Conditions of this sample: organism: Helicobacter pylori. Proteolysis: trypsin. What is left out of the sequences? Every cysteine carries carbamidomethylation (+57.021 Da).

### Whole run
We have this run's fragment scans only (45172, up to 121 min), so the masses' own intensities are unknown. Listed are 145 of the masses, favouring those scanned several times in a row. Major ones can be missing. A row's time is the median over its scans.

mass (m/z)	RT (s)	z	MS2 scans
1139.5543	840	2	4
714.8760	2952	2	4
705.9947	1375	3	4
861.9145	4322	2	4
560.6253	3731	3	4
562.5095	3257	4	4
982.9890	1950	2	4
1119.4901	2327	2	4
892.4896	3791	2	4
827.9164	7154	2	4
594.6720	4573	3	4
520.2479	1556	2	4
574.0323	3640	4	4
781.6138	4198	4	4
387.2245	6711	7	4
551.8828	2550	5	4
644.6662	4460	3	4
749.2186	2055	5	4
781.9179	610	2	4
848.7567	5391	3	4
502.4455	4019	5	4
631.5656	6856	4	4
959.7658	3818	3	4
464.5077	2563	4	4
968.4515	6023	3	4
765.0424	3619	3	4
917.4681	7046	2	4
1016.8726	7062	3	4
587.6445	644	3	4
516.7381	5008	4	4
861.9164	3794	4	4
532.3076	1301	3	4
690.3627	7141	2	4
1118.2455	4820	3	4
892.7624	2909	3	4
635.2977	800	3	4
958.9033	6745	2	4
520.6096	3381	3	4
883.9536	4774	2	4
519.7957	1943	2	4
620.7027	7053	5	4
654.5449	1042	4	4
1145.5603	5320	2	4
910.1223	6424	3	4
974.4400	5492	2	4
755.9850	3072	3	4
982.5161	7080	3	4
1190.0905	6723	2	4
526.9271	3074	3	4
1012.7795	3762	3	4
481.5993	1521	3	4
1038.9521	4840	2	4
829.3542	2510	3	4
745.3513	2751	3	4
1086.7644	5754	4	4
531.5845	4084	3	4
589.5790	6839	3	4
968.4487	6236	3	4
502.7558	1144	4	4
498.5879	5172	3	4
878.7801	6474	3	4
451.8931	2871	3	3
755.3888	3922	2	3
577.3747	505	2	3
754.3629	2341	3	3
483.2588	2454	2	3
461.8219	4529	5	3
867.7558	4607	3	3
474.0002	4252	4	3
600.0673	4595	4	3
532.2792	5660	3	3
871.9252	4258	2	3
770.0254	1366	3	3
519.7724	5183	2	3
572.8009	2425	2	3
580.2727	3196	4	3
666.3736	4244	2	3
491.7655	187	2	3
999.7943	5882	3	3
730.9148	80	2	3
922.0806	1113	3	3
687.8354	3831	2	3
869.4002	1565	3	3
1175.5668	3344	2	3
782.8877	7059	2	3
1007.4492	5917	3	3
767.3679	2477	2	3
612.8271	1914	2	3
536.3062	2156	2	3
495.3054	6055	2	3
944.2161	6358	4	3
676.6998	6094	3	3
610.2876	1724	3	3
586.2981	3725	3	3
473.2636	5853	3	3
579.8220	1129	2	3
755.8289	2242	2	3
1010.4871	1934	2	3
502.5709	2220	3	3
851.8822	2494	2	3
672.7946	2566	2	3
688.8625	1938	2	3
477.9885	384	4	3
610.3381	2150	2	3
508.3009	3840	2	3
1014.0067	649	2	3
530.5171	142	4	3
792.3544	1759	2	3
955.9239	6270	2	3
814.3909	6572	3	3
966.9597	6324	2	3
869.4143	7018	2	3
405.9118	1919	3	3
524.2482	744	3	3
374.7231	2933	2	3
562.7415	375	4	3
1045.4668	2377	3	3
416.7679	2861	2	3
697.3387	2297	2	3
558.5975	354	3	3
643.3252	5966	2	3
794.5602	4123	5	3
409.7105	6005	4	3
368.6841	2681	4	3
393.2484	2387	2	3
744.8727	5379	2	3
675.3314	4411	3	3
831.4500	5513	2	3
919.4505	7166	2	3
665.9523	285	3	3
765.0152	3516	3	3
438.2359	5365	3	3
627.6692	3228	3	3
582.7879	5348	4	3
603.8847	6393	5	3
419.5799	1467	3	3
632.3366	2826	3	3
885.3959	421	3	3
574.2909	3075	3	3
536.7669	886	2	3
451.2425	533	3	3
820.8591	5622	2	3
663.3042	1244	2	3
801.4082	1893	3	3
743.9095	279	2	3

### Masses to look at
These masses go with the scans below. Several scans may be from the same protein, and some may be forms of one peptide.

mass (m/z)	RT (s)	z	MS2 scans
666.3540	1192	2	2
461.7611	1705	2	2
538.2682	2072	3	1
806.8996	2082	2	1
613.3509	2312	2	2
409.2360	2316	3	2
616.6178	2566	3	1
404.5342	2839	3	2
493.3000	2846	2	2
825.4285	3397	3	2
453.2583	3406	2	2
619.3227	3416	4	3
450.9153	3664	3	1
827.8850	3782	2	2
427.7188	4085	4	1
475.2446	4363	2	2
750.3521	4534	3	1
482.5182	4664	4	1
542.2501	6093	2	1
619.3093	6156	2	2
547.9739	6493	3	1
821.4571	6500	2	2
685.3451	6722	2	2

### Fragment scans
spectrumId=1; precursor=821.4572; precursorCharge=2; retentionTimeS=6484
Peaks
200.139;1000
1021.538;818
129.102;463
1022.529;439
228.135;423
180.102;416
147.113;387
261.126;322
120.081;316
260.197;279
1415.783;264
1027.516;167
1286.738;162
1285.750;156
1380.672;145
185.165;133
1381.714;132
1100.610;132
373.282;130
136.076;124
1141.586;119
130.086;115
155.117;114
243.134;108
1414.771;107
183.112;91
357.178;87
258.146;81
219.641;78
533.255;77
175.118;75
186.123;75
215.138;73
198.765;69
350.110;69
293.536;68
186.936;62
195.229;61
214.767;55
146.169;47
Peptide: NIEGKDQEILEILK 99%
Source protein: Glutamate--tRNA ligase (gltX, A0AAE7P983)
Marked peaks:
129.102: y(1)-H2O
130.086: y(1)-NH3
147.113: y(1)
200.139: a(2)
228.135: b(2)
260.197: y(2)
357.178: b(3)
373.282: y(3)
1027.516: b(9)
1100.610: y(9)
1285.750: y(11)
1414.771: y(12)

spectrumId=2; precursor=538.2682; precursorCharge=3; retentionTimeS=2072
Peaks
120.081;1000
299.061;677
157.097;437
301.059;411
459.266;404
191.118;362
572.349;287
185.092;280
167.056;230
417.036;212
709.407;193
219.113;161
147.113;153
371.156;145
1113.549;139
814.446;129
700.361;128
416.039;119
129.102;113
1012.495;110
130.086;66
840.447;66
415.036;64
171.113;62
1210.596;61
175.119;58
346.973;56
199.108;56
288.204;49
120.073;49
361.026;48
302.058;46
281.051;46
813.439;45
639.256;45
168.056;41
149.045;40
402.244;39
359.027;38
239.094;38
Peptide: FAPSPTGDMHIGNLR 99%
Source protein: Glutamate--tRNA ligase (gltX, A0AAE7P983)
Marked peaks:
120.081: Imm-F
157.097: internal-PS-CO
171.113: internal-IG
175.119: y(1)
185.092: internal-PS
191.118: a(2)
199.108: internal-PT
219.113: b(2)
288.204: y(2)
371.156: internal-PTGD
402.244: y(3)
459.266: y(4)
572.349: y(5)
639.256: internal-PTGDMH
709.407: y(6)
840.447: y(7)
1012.495: y(9)
1113.549: y(10)
1210.596: y(11)

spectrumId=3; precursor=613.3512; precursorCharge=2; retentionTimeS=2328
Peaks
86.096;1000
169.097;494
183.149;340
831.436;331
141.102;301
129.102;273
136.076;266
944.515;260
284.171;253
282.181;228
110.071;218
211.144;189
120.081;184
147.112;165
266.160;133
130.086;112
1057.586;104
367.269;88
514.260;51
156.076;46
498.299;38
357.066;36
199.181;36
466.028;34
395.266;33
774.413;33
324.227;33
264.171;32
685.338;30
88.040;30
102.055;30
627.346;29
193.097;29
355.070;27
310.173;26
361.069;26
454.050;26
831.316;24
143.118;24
Peptide: APILGFETIHK 99%
Source protein: Flagellar assembly factor FliW 2 (fliW2, O25929)
Marked peaks:
86.096: Imm-L/I
102.055: Imm-E
110.071: Imm-H
120.081: Imm-F
129.102: y(1)-H2O
130.086: y(1)-NH3
141.102: a(2)
147.112: y(1)
169.097: b(2)
183.149: internal-PI-CO
211.144: internal-PI
264.171: b(3)-H2O
266.160: y(2)-H2O
282.181: b(3)
284.171: y(2)
324.227: internal-PIL
367.269: a(4)
395.266: b(4)
498.299: y(4)
627.346: y(5)
774.413: y(6)
831.436: y(7)
944.515: y(8)

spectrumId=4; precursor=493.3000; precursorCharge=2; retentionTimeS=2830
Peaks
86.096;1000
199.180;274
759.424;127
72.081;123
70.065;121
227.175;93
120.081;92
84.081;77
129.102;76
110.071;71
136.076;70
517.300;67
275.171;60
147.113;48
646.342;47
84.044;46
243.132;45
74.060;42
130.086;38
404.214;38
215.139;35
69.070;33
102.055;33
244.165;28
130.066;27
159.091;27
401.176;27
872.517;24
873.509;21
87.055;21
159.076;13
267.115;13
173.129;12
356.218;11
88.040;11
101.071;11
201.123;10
Peptide: ILLELEGAK 99%
Source protein: Flagellar assembly factor FliW 2 (fliW2, O25929)
Marked peaks:
84.044: Imm-E-H2O
84.081: Imm-K-NH3
86.096: Imm-L/I
102.055: Imm-E
129.102: y(1)-H2O
130.086: y(1)-NH3
147.113: y(1)
199.180: a(2)
201.123: y(2)-NH3
215.139: internal-LE-CO
227.175: b(2)
243.132: internal-LE
275.171: y(3)
356.218: internal-LLE
404.214: y(4)
517.300: y(5)
646.342: y(6)
759.424: y(7)
872.517: y(8)

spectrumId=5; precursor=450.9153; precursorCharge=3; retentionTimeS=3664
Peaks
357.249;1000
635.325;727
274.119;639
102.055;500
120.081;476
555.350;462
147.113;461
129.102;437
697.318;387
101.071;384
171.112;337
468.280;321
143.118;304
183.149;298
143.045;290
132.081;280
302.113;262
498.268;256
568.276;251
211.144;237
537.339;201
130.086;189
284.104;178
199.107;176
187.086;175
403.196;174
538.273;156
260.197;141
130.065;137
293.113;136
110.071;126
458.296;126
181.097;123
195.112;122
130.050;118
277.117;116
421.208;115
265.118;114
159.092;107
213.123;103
Peptide: KYEFEVPTPLK 99%
Source protein: Flagellar assembly factor FliW 2 (fliW2, O25929)
Marked peaks:
102.055: Imm-E
120.081: Imm-F
129.102: y(1)-H2O
130.086: y(1)-NH3
147.113: y(1)
260.197: y(2)
357.249: y(3)
403.196: b(3)-H2O
421.208: b(3)
458.296: y(4)
537.339: y(5)-H2O
555.350: y(5)
568.276: b(4)
697.318: b(5)

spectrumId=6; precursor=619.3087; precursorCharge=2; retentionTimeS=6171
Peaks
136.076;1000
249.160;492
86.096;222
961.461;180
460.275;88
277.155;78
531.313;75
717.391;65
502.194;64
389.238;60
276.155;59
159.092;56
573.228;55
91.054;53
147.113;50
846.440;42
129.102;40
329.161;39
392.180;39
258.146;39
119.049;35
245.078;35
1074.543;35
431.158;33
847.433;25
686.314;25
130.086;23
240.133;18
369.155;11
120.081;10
Peptide: YLDEWAALEK 99%
Source protein: Glutamate--tRNA ligase (gltX, A0AAE7P983)
Marked peaks:
86.096: Imm-L/I
129.102: y(1)-H2O
130.086: y(1)-NH3
136.076: Imm-Y
147.113: y(1)
159.092: Imm-W
245.078: internal-DE
249.160: a(2)
258.146: y(2)-H2O
276.155: y(2)
277.155: b(2)
329.161: internal-WAA
389.238: y(3)
392.180: b(3)
431.158: internal-DEW
460.275: y(4)
502.194: internal-DEWA
531.313: y(5)
717.391: y(6)
846.440: y(7)
961.461: y(8)
1074.543: y(9)

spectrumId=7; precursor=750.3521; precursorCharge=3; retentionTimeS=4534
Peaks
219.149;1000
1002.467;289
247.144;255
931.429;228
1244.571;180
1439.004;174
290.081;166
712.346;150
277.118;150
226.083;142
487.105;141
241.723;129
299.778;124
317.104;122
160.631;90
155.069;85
Peptide: VFECLNELNQACSASHLEK 60%
Source protein: Tyrosine recombinase XerH (xerH, A0AAE7TSM2), if the peptide is right
Marked peaks:
219.149: a(2)
247.144: b(2)
277.118: internal-FE
290.081: internal-EC
931.429: y(8)
1002.467: y(9)
1244.571: y(11)

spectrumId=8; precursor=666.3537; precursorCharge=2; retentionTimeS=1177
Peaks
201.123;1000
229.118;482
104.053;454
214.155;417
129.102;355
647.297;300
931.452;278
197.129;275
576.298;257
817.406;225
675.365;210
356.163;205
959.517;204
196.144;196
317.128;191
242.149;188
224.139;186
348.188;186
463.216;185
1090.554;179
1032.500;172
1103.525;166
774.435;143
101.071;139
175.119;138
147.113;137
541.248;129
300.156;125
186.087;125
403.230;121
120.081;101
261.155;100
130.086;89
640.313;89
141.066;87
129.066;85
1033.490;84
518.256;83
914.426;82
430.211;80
Peptide: QLMGQVVLDSNK 99%
Source protein: Flagellar assembly factor FliW 2 (fliW2, O25929)
Marked peaks:
101.071: a(1)
104.053: Imm-M
129.102: y(1)-H2O
130.086: y(1)-NH3
147.113: y(1)
186.087: internal-GQ
201.123: internal-LD-CO
214.155: a(2)
224.139: b(2)-H2O
229.118: internal-LD
242.149: b(2)
261.155: y(2)
317.128: internal-MGQ
348.188: y(3)
356.163: b(3)-NH3
430.211: b(4)
463.216: y(4)
541.248: b(5)-NH3
576.298: y(5)
640.313: b(6)-NH3
675.365: y(6)
774.435: y(7)
959.517: y(9)
1090.554: y(10)

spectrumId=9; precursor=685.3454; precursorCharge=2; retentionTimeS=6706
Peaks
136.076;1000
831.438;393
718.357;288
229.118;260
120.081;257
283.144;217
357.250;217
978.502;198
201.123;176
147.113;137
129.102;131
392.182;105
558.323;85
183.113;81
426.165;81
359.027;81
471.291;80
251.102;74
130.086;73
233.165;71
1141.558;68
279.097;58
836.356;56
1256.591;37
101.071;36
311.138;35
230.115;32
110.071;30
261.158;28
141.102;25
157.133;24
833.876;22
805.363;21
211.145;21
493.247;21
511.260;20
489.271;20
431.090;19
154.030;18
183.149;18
Peptide: IDYFLCSNPLK 99%
Source protein: Exodeoxyribonuclease III (BB468_07545, A0AB36S204)
Marked peaks:
120.081: Imm-F
129.102: y(1)-H2O
130.086: y(1)-NH3
136.076: Imm-Y
147.113: y(1)
183.149: internal-PL-CO
201.123: a(2)
211.145: internal-PL
229.118: b(2)
233.165: internal-FL-CO
251.102: internal-DY-CO
261.158: internal-FL
279.097: internal-DY
283.144: internal-YF-CO
311.138: internal-YF
357.250: y(3)
392.182: b(3)
426.165: internal-DYF
471.291: y(4)
558.323: y(5)
718.357: y(6)
831.438: y(7)
978.502: y(8)
1141.558: y(9)
1256.591: y(10)

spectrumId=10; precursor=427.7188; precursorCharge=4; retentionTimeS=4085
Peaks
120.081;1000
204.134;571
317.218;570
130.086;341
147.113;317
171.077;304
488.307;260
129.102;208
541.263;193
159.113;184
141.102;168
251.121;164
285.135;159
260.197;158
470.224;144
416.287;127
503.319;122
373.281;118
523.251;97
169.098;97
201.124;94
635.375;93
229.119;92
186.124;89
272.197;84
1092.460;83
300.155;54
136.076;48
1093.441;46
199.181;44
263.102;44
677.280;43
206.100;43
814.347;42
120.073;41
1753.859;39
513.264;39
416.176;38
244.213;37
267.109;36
Peptide: none found

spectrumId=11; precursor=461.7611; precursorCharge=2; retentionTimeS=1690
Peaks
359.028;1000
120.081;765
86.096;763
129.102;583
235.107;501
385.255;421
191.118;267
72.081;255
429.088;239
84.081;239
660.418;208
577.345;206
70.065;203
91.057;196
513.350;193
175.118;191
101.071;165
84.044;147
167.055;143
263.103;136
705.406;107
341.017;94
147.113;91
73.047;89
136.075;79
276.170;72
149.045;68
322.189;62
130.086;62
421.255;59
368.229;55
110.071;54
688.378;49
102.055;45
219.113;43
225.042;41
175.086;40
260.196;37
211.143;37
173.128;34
Peptide: DFFKPLR 90%
Source protein: Glutamate--tRNA ligase (gltX, A0AAE7P983)
Marked peaks:
70.065: Imm-P
84.081: Imm-K-NH3
86.096: Imm-L/I
120.081: Imm-F
175.118: y(1)
211.143: internal-PL
235.107: a(2)
263.103: b(2)
276.170: internal-FK
368.229: y(3)-NH3
385.255: y(3)
513.350: y(4)
660.418: y(5)

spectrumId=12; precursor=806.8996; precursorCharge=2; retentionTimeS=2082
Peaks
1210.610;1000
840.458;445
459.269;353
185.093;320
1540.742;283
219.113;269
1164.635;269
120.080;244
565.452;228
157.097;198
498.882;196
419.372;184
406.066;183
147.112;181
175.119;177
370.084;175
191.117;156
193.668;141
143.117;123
Same neutral mass as scan 2, at another charge and at about the same time. Recurring here: scan 2's b(2), y(1), y(4), y(7) and y(11).
Peptide: FAPSPTGDMHIGNLR 90%
Source protein: Glutamate--tRNA ligase (gltX, A0AAE7P983)
Marked peaks:
120.080: Imm-F
157.097: internal-PS-CO
175.119: y(1)
185.093: internal-PS
191.117: a(2)
219.113: b(2)
459.269: y(4)
840.458: y(7)
1210.610: y(11)

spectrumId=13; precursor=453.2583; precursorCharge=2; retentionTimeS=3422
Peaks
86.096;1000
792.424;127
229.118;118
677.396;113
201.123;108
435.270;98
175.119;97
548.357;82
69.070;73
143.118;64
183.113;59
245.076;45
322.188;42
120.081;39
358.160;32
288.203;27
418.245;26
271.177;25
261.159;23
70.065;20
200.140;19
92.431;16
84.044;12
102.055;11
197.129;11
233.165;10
Peptide: IDEIFLR 99%
Source protein: Flagellar assembly factor FliW 2 (fliW2, O25929)
Marked peaks:
84.044: Imm-E-H2O
86.096: Imm-L/I
102.055: Imm-E
120.081: Imm-F
175.119: y(1)
201.123: a(2)
229.118: b(2)
233.165: internal-IF-CO
245.076: internal-DE
261.159: internal-IF
271.177: y(2)-NH3
288.203: y(2)
358.160: b(3)
418.245: y(3)-NH3
435.270: y(3)
548.357: y(4)
677.396: y(5)
792.424: y(6)

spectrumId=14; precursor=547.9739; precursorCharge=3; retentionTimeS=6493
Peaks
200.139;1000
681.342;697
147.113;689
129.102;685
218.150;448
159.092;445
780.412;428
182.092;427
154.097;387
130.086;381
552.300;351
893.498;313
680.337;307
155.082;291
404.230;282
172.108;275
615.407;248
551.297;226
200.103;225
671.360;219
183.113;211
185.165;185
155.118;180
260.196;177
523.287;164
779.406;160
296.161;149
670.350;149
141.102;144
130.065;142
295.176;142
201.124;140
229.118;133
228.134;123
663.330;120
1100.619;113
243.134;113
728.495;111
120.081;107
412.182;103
The same neutral mass as scan 1, at another charge and at about the same time. The peaks in common include that scan's b(2), y(1), y(2) and y(9).
Peptide: NIEGKDQEILEILK 90%
Source protein: Glutamate--tRNA ligase (gltX, A0AAE7P983)
Marked peaks:
129.102: y(1)-H2O
130.086: y(1)-NH3
147.113: y(1)
200.139: a(2)
228.134: b(2)
260.196: y(2)
615.407: y(5)
728.495: y(6)
1100.619: y(9)

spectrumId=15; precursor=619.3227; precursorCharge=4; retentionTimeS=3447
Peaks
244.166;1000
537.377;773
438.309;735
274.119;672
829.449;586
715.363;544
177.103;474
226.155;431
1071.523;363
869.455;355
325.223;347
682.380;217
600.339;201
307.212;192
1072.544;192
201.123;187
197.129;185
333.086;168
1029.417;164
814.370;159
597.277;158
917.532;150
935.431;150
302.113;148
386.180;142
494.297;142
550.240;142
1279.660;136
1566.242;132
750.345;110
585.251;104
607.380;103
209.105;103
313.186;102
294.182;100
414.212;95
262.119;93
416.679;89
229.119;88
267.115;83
Peptide: KPVIVCGDLNVAHNEIDLENPK 90%
Source protein: Exodeoxyribonuclease III (BB468_07545, A0AB36S204)
Marked peaks:
197.129: internal-PV
201.123: internal-DL-CO
209.105: internal-AH
226.155: b(2)
229.119: internal-DL
244.166: y(2)
307.212: b(3)-H2O
325.223: b(3)
333.086: internal-CGD
438.309: b(4)
537.377: b(5)
600.339: y(5)
715.363: y(6)
869.455: b(8)
Probably mixed in: DRNPNESSEFSTSLFK, 3+, precursor 619.96. Ions: y(2) 294.182, b(3) 386.180, y(4) 494.297, b(5) 597.277, y(6) 682.380, y(7) 829.449

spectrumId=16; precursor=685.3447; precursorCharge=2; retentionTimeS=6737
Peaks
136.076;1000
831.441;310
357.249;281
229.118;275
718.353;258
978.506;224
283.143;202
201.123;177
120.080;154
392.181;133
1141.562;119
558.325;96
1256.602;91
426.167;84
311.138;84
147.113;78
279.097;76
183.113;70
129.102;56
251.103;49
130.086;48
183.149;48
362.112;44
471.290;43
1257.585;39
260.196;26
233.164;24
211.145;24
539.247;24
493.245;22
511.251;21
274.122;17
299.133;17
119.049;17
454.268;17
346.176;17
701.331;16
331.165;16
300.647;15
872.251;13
Same precursor as scan 9. Shared peaks include that scan's y(3), y(4), y(5), y(6), y(7), y(8), y(9) and y(10).
Peptide: IDYFLCSNPLK 99%
Source protein: Exodeoxyribonuclease III (BB468_07545, A0AB36S204)
Marked peaks:
120.080: Imm-F
129.102: y(1)-H2O
130.086: y(1)-NH3
136.076: Imm-Y
147.113: y(1)
183.149: internal-PL-CO
201.123: a(2)
211.145: internal-PL
229.118: b(2)
251.103: internal-DY-CO
260.196: y(2)
274.122: internal-LC
279.097: internal-DY
283.143: internal-YF-CO
299.133: internal-SNP
311.138: internal-YF
357.249: y(3)
362.112: internal-CSN
392.181: b(3)
426.167: internal-DYF
454.268: y(4)-NH3
471.290: y(4)
511.251: a(4)
539.247: b(4)
558.325: y(5)
701.331: y(6)-NH3
718.353: y(6)
831.441: y(7)
978.506: y(8)
1141.562: y(9)
1256.602: y(10)

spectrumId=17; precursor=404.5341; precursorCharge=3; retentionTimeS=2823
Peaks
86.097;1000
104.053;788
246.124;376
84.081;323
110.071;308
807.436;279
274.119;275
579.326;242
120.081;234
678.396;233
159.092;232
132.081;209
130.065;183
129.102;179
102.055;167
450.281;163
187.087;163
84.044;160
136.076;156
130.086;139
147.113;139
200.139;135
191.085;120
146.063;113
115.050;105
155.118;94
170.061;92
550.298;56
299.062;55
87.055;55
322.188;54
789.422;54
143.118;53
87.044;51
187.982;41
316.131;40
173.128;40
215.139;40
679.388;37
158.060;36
Peptide: MSWEVEFRK 95%
Source protein: Exodeoxyribonuclease III (BB468_07545, A0AB36S204)
Marked peaks:
84.044: Imm-E-H2O
84.081: Imm-K-NH3
102.055: Imm-E
104.053: Imm-M
120.081: Imm-F
129.102: y(1)-H2O
130.086: y(1)-NH3
147.113: y(1)
159.092: Imm-W
191.085: a(2)
450.281: y(3)
579.326: y(4)
678.396: y(5)
789.422: y(6)-H2O
807.436: y(6)

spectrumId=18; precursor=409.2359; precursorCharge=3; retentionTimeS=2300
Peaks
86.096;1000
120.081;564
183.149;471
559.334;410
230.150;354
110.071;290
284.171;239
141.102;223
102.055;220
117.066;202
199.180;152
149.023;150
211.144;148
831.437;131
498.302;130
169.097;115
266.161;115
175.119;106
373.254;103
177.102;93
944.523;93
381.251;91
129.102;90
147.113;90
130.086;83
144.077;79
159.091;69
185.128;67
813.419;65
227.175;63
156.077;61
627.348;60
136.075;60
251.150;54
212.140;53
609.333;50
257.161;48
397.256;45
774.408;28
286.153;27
The same neutral mass as scan 3, in a different charge state and at about the same time. Shared peaks include that scan's b(2), y(1), y(2), y(4), y(5), y(6), y(7) and y(8).
Peptide: APILGFETIHK 99%
Source protein: Flagellar assembly factor FliW 2 (fliW2, O25929)
Marked peaks:
86.096: Imm-L/I
102.055: Imm-E
110.071: Imm-H
120.081: Imm-F
129.102: y(1)-H2O
130.086: y(1)-NH3
141.102: a(2)
147.113: y(1)
169.097: b(2)
183.149: internal-PI-CO
199.180: internal-IL-CO
211.144: internal-PI
227.175: internal-IL
251.150: internal-IH
266.161: y(2)-H2O
284.171: y(2)
381.251: internal-PILG
397.256: y(3)
498.302: y(4)
609.333: y(5)-H2O
627.348: y(5)
774.408: y(6)
813.419: y(7)-H2O
831.437: y(7)
944.523: y(8)

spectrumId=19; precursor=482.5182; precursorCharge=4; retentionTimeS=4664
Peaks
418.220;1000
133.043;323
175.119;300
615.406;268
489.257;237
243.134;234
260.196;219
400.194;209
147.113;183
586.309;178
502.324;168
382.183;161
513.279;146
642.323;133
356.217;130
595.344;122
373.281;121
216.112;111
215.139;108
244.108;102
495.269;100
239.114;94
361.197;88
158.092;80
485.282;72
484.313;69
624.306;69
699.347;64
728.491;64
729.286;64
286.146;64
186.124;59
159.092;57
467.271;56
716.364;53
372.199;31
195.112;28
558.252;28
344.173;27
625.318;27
Compared with scan 14, this peptide measures about 285.14 Da heavier. The peaks in common include that scan's y(1), y(2), y(5) and y(6). Moved by the same mass: scan 14's b(2) to 513.279 (b(4) here).
Peptide: ERNIEGKDQEILEILK 99%
Source protein: Glutamate--tRNA ligase (gltX, A0AAE7P983)
Marked peaks:
147.113: y(1)
260.196: y(2)
356.217: internal-EIL
372.199: a(3)
373.281: y(3)
382.183: b(3)-H2O
400.194: b(3)
484.313: y(4)-H2O
485.282: a(4)
495.269: b(4)-H2O
502.324: y(4)
513.279: b(4)
615.406: y(5)
624.306: b(5)-H2O
642.323: b(5)
699.347: b(6)
728.491: y(6)

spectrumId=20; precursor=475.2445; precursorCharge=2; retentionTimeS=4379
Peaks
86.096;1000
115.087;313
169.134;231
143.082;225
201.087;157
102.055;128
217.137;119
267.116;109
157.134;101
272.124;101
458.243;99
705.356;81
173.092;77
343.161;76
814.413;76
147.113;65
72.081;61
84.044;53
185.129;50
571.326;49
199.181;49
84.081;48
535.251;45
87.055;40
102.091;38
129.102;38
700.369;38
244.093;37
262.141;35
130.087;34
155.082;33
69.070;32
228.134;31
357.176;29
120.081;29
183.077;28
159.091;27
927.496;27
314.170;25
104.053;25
Peptide: LMGISWDK 99%
Source protein: Glutamate--tRNA ligase (gltX, A0AAE7P983)
Marked peaks:
84.081: Imm-K-NH3
86.096: Imm-L/I
104.053: Imm-M
129.102: y(1)-H2O
130.087: y(1)-NH3
147.113: y(1)
159.091: Imm-W
217.137: a(2)
262.141: y(2)
535.251: y(4)
705.356: y(6)

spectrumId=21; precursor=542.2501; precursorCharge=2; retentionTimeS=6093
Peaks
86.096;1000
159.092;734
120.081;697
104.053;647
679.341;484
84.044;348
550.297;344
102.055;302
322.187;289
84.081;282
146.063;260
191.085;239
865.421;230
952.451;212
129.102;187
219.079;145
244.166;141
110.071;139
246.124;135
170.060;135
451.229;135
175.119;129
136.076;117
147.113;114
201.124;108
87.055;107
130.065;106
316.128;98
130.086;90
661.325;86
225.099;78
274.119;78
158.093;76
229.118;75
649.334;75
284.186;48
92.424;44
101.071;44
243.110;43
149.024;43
Compared with scan 17, the neutral mass is about 128.09 Da lighter. Moved by the same mass: that scan's y(3) to 322.187 (y(2) here), y(4) to 451.229 (y(3) here), y(5) to 550.297 (y(4) here), y(6) to 679.341 (y(5) here).
Peptide: MSWEVEFR 99%
Source protein: Exodeoxyribonuclease III (BB468_07545, A0AB36S204)
Marked peaks:
84.044: Imm-E-H2O
102.055: Imm-E
104.053: Imm-M
120.081: Imm-F
158.093: y(1)-NH3
159.092: Imm-W
175.119: y(1)
191.085: a(2)
201.124: internal-EV-CO
219.079: b(2)
229.118: internal-EV
246.124: internal-SW-CO
274.119: internal-SW
316.128: internal-WE
322.187: y(2)
451.229: y(3)
550.297: y(4)
661.325: y(5)-H2O
679.341: y(5)
865.421: y(6)
952.451: y(7)

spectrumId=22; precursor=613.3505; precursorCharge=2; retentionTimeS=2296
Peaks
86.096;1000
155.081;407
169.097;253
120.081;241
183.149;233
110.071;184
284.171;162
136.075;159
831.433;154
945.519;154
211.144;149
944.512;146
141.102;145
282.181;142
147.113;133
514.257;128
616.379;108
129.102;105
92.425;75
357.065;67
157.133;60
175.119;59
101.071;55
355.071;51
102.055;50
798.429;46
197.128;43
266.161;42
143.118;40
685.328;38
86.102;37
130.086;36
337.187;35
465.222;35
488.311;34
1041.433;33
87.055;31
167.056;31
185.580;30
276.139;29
The same neutral mass as scan 18, at another charge and at about the same time. The peaks in common include scan 18's b(2), y(1), y(2), y(7) and y(8).
Peptide: APILGFETIHK 99%
Source protein: Flagellar assembly factor FliW 2 (fliW2, O25929)
Marked peaks:
86.096: Imm-L/I
102.055: Imm-E
110.071: Imm-H
120.081: Imm-F
129.102: y(1)-H2O
130.086: y(1)-NH3
141.102: a(2)
147.113: y(1)
169.097: b(2)
183.149: internal-PI-CO
211.144: internal-PI
266.161: y(2)-H2O
282.181: b(3)
284.171: y(2)
831.433: y(7)
944.512: y(8)
945.519: y(8) isotope

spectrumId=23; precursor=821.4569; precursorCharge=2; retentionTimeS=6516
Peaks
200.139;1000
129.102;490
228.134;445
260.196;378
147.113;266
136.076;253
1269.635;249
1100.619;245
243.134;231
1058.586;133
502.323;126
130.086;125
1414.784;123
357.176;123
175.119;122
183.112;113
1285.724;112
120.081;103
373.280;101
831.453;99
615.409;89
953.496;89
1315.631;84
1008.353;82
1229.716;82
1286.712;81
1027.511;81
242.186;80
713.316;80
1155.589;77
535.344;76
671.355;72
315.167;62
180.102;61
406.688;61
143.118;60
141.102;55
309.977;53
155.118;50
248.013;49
The same precursor as scan 1. Recurring here: scan 1's b(3), b(9), y(1), y(2), y(3), y(9), y(11) and y(12).
Peptide: NIEGKDQEILEILK 99%
Source protein: Glutamate--tRNA ligase (gltX, A0AAE7P983)
Marked peaks:
129.102: y(1)-H2O
130.086: y(1)-NH3
147.113: y(1)
200.139: a(2)
228.134: b(2)
242.186: y(2)-H2O
243.134: internal-IE
260.196: y(2)
315.167: internal-EGK
357.176: b(3)
373.280: y(3)
502.323: y(4)
615.409: y(5)
1027.511: b(9)
1100.619: y(9)
1269.635: b(11)
1285.724: y(11)
1414.784: y(12)

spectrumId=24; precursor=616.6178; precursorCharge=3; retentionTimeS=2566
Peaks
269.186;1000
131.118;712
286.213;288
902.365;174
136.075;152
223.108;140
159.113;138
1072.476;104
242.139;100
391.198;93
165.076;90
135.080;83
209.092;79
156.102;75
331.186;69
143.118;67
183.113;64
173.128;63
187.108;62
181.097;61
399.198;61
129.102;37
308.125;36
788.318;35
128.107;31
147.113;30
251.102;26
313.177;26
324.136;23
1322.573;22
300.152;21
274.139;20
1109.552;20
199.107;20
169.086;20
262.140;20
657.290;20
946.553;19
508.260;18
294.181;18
Peptide: EPLSVSYGINMEEHDK 90%
Source protein: a variant or close relative of Exodeoxyribonuclease III (BB468_07545, A0AB36S204)
Marked peaks:
129.102: y(1)-H2O
136.075: Imm-Y
147.113: y(1)
199.107: a(2)
209.092: b(2)-H2O
262.140: y(2)
399.198: y(3)
657.290: y(5)
788.318: y(6)
902.365: y(7)
1072.476: y(9)
1322.573: y(11)

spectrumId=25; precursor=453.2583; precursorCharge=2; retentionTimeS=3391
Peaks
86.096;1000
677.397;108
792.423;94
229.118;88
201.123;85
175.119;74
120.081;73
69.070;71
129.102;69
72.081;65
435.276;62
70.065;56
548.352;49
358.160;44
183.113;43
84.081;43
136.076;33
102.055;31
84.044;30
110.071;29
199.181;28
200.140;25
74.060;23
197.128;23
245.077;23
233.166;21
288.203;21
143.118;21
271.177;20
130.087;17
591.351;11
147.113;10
The same precursor as scan 13. Shared peaks include scan 13's b(2), b(3), y(1), y(2), y(3), y(4), y(5) and y(6).
Peptide: IDEIFLR 99%
Source protein: Flagellar assembly factor FliW 2 (fliW2, O25929)
Marked peaks:
84.044: Imm-E-H2O
86.096: Imm-L/I
102.055: Imm-E
120.081: Imm-F
175.119: y(1)
201.123: a(2)
229.118: b(2)
245.077: internal-DE
271.177: y(2)-NH3
288.203: y(2)
358.160: b(3)
435.276: y(3)
548.352: y(4)
677.397: y(5)
792.423: y(6)

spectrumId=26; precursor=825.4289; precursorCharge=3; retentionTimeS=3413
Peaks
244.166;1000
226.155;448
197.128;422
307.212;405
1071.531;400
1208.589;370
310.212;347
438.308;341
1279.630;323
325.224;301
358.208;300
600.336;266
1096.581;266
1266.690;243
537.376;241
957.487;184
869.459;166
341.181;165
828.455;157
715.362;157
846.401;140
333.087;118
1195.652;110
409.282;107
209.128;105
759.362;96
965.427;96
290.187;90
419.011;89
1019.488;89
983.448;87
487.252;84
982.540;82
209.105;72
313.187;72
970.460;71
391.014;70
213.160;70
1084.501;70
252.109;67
The same neutral mass as scan 15, in a different charge state. Recurring here: scan 15's b(2), b(3), b(4), b(5), b(8), y(2), y(5) and y(6).
Peptide: KPVIVCGDLNVAHNEIDLENPK 99%
Source protein: Exodeoxyribonuclease III (BB468_07545, A0AB36S204)
Marked peaks:
197.128: internal-PV
209.105: internal-AH
209.128: b(2)-NH3
213.160: internal-VI
226.155: b(2)
244.166: y(2)
252.109: internal-HN
307.212: b(3)-H2O
310.212: internal-PVI
325.224: b(3)
333.087: internal-CGD
341.181: y(3)-NH3
358.208: y(3)
409.282: internal-PVIV
438.308: b(4)
487.252: y(4)
537.376: b(5)
600.336: y(5)
715.362: y(6)
869.459: b(8)
957.487: y(8)
982.540: b(9)
1071.531: y(9)
1096.581: b(10)
1195.652: b(11)
1208.589: y(10)
1266.690: b(12)
1279.630: y(11)

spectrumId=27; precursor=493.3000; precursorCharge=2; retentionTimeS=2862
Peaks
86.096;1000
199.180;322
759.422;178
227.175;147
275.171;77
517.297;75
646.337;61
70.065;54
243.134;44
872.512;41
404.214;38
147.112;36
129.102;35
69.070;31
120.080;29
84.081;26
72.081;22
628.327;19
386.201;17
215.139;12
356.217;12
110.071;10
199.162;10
Same precursor as scan 4. Shared peaks include that scan's b(2), y(1), y(3), y(4), y(5), y(6), y(7) and y(8).
Peptide: ILLELEGAK 99%
Source protein: Flagellar assembly factor FliW 2 (fliW2, O25929)
Marked peaks:
84.081: Imm-K-NH3
86.096: Imm-L/I
129.102: y(1)-H2O
147.112: y(1)
199.180: a(2)
215.139: internal-LE-CO
227.175: b(2)
243.134: internal-LE
275.171: y(3)
356.217: internal-LLE
386.201: y(4)-H2O
404.214: y(4)
517.297: y(5)
628.327: y(6)-H2O
646.337: y(6)
759.422: y(7)
872.512: y(8)

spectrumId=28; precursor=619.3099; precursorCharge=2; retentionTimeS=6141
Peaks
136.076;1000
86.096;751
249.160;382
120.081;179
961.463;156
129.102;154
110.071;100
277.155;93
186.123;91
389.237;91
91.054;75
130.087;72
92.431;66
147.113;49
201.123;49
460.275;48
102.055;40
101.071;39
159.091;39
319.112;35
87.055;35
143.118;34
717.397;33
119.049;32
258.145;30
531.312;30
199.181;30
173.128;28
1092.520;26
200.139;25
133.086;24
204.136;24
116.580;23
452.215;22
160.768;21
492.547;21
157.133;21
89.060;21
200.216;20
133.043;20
The same precursor as scan 6. The peaks in common include scan 6's b(2), y(1), y(3), y(4), y(5), y(6) and y(8).
Peptide: YLDEWAALEK 99%
Source protein: Glutamate--tRNA ligase (gltX, A0AAE7P983)
Marked peaks:
86.096: Imm-L/I
102.055: Imm-E
129.102: y(1)-H2O
130.087: y(1)-NH3
136.076: Imm-Y
147.113: y(1)
159.091: Imm-W
249.160: a(2)
258.145: y(2)-H2O
277.155: b(2)
389.237: y(3)
460.275: y(4)
531.312: y(5)
717.397: y(6)
961.463: y(8)

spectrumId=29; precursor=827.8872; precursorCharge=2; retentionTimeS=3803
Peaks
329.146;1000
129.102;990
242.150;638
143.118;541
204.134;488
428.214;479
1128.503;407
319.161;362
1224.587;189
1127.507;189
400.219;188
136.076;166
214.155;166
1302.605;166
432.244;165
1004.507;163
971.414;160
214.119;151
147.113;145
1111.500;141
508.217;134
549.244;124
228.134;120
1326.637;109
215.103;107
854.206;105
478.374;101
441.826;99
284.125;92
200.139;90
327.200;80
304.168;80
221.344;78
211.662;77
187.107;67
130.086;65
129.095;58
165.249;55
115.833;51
Peptide: none found

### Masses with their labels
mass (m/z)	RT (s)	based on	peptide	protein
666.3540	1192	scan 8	QLMGQVVLDSNK	fliW2
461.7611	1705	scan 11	DFFKPLR	gltX
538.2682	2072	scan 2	FAPSPTGDMHIGNLR	gltX
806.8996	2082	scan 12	FAPSPTGDMHIGNLR	gltX
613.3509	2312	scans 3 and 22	APILGFETIHK	fliW2
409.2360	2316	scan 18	APILGFETIHK	fliW2
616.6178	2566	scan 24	EPLSVSYGINMEEHDK	a variant or close relative of Exodeoxyribonuclease III (A0AB36S204)
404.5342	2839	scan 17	MSWEVEFRK	Exodeoxyribonuclease III (A0AB36S204)
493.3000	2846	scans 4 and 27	ILLELEGAK	fliW2
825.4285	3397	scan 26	KPVIVCGDLNVAHNEIDLENPK	Exodeoxyribonuclease III (A0AB36S204)
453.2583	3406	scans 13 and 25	IDEIFLR	fliW2
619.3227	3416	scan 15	KPVIVCGDLNVAHNEIDLENPK	Exodeoxyribonuclease III (A0AB36S204)
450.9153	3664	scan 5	KYEFEVPTPLK	fliW2
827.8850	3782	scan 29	unassigned	-
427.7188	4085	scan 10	unassigned	-
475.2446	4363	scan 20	LMGISWDK	gltX
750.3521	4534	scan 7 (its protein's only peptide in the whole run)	VFECLNELNQACSASHLEK (uncertain)	xerH, if the peptide is right (rests on one peptide)
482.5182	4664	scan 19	ERNIEGKDQEILEILK	gltX
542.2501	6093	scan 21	MSWEVEFR	Exodeoxyribonuclease III (A0AB36S204)
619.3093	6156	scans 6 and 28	YLDEWAALEK	gltX
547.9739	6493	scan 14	NIEGKDQEILEILK	gltX
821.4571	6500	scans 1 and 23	NIEGKDQEILEILK	gltX
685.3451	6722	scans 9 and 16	IDYFLCSNPLK	Exodeoxyribonuclease III (A0AB36S204)

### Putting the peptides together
- Scans 1, 2, 6, 11, 12, 14, 19, 20, 23 and 28: 6 peptides of Glutamate--tRNA ligase (gltX, A0AAE7P983). These scans cover residues 4-18, 44-67, 117-126 and 402-408 of its 439 residues.
- Scans 3, 4, 5, 8, 13, 18, 22, 25 and 27: 5 peptides of Flagellar assembly factor FliW 2 (fliW2, O25929). These scans cover residues 7-17, 23-29, 51-70 and 102-113 of its 129 residues.
- Scans 9, 15, 16, 17, 21, 24 and 26: 5 peptides of Exodeoxyribonuclease III (BB468_07545, A0AB36S204) or of its close relatives.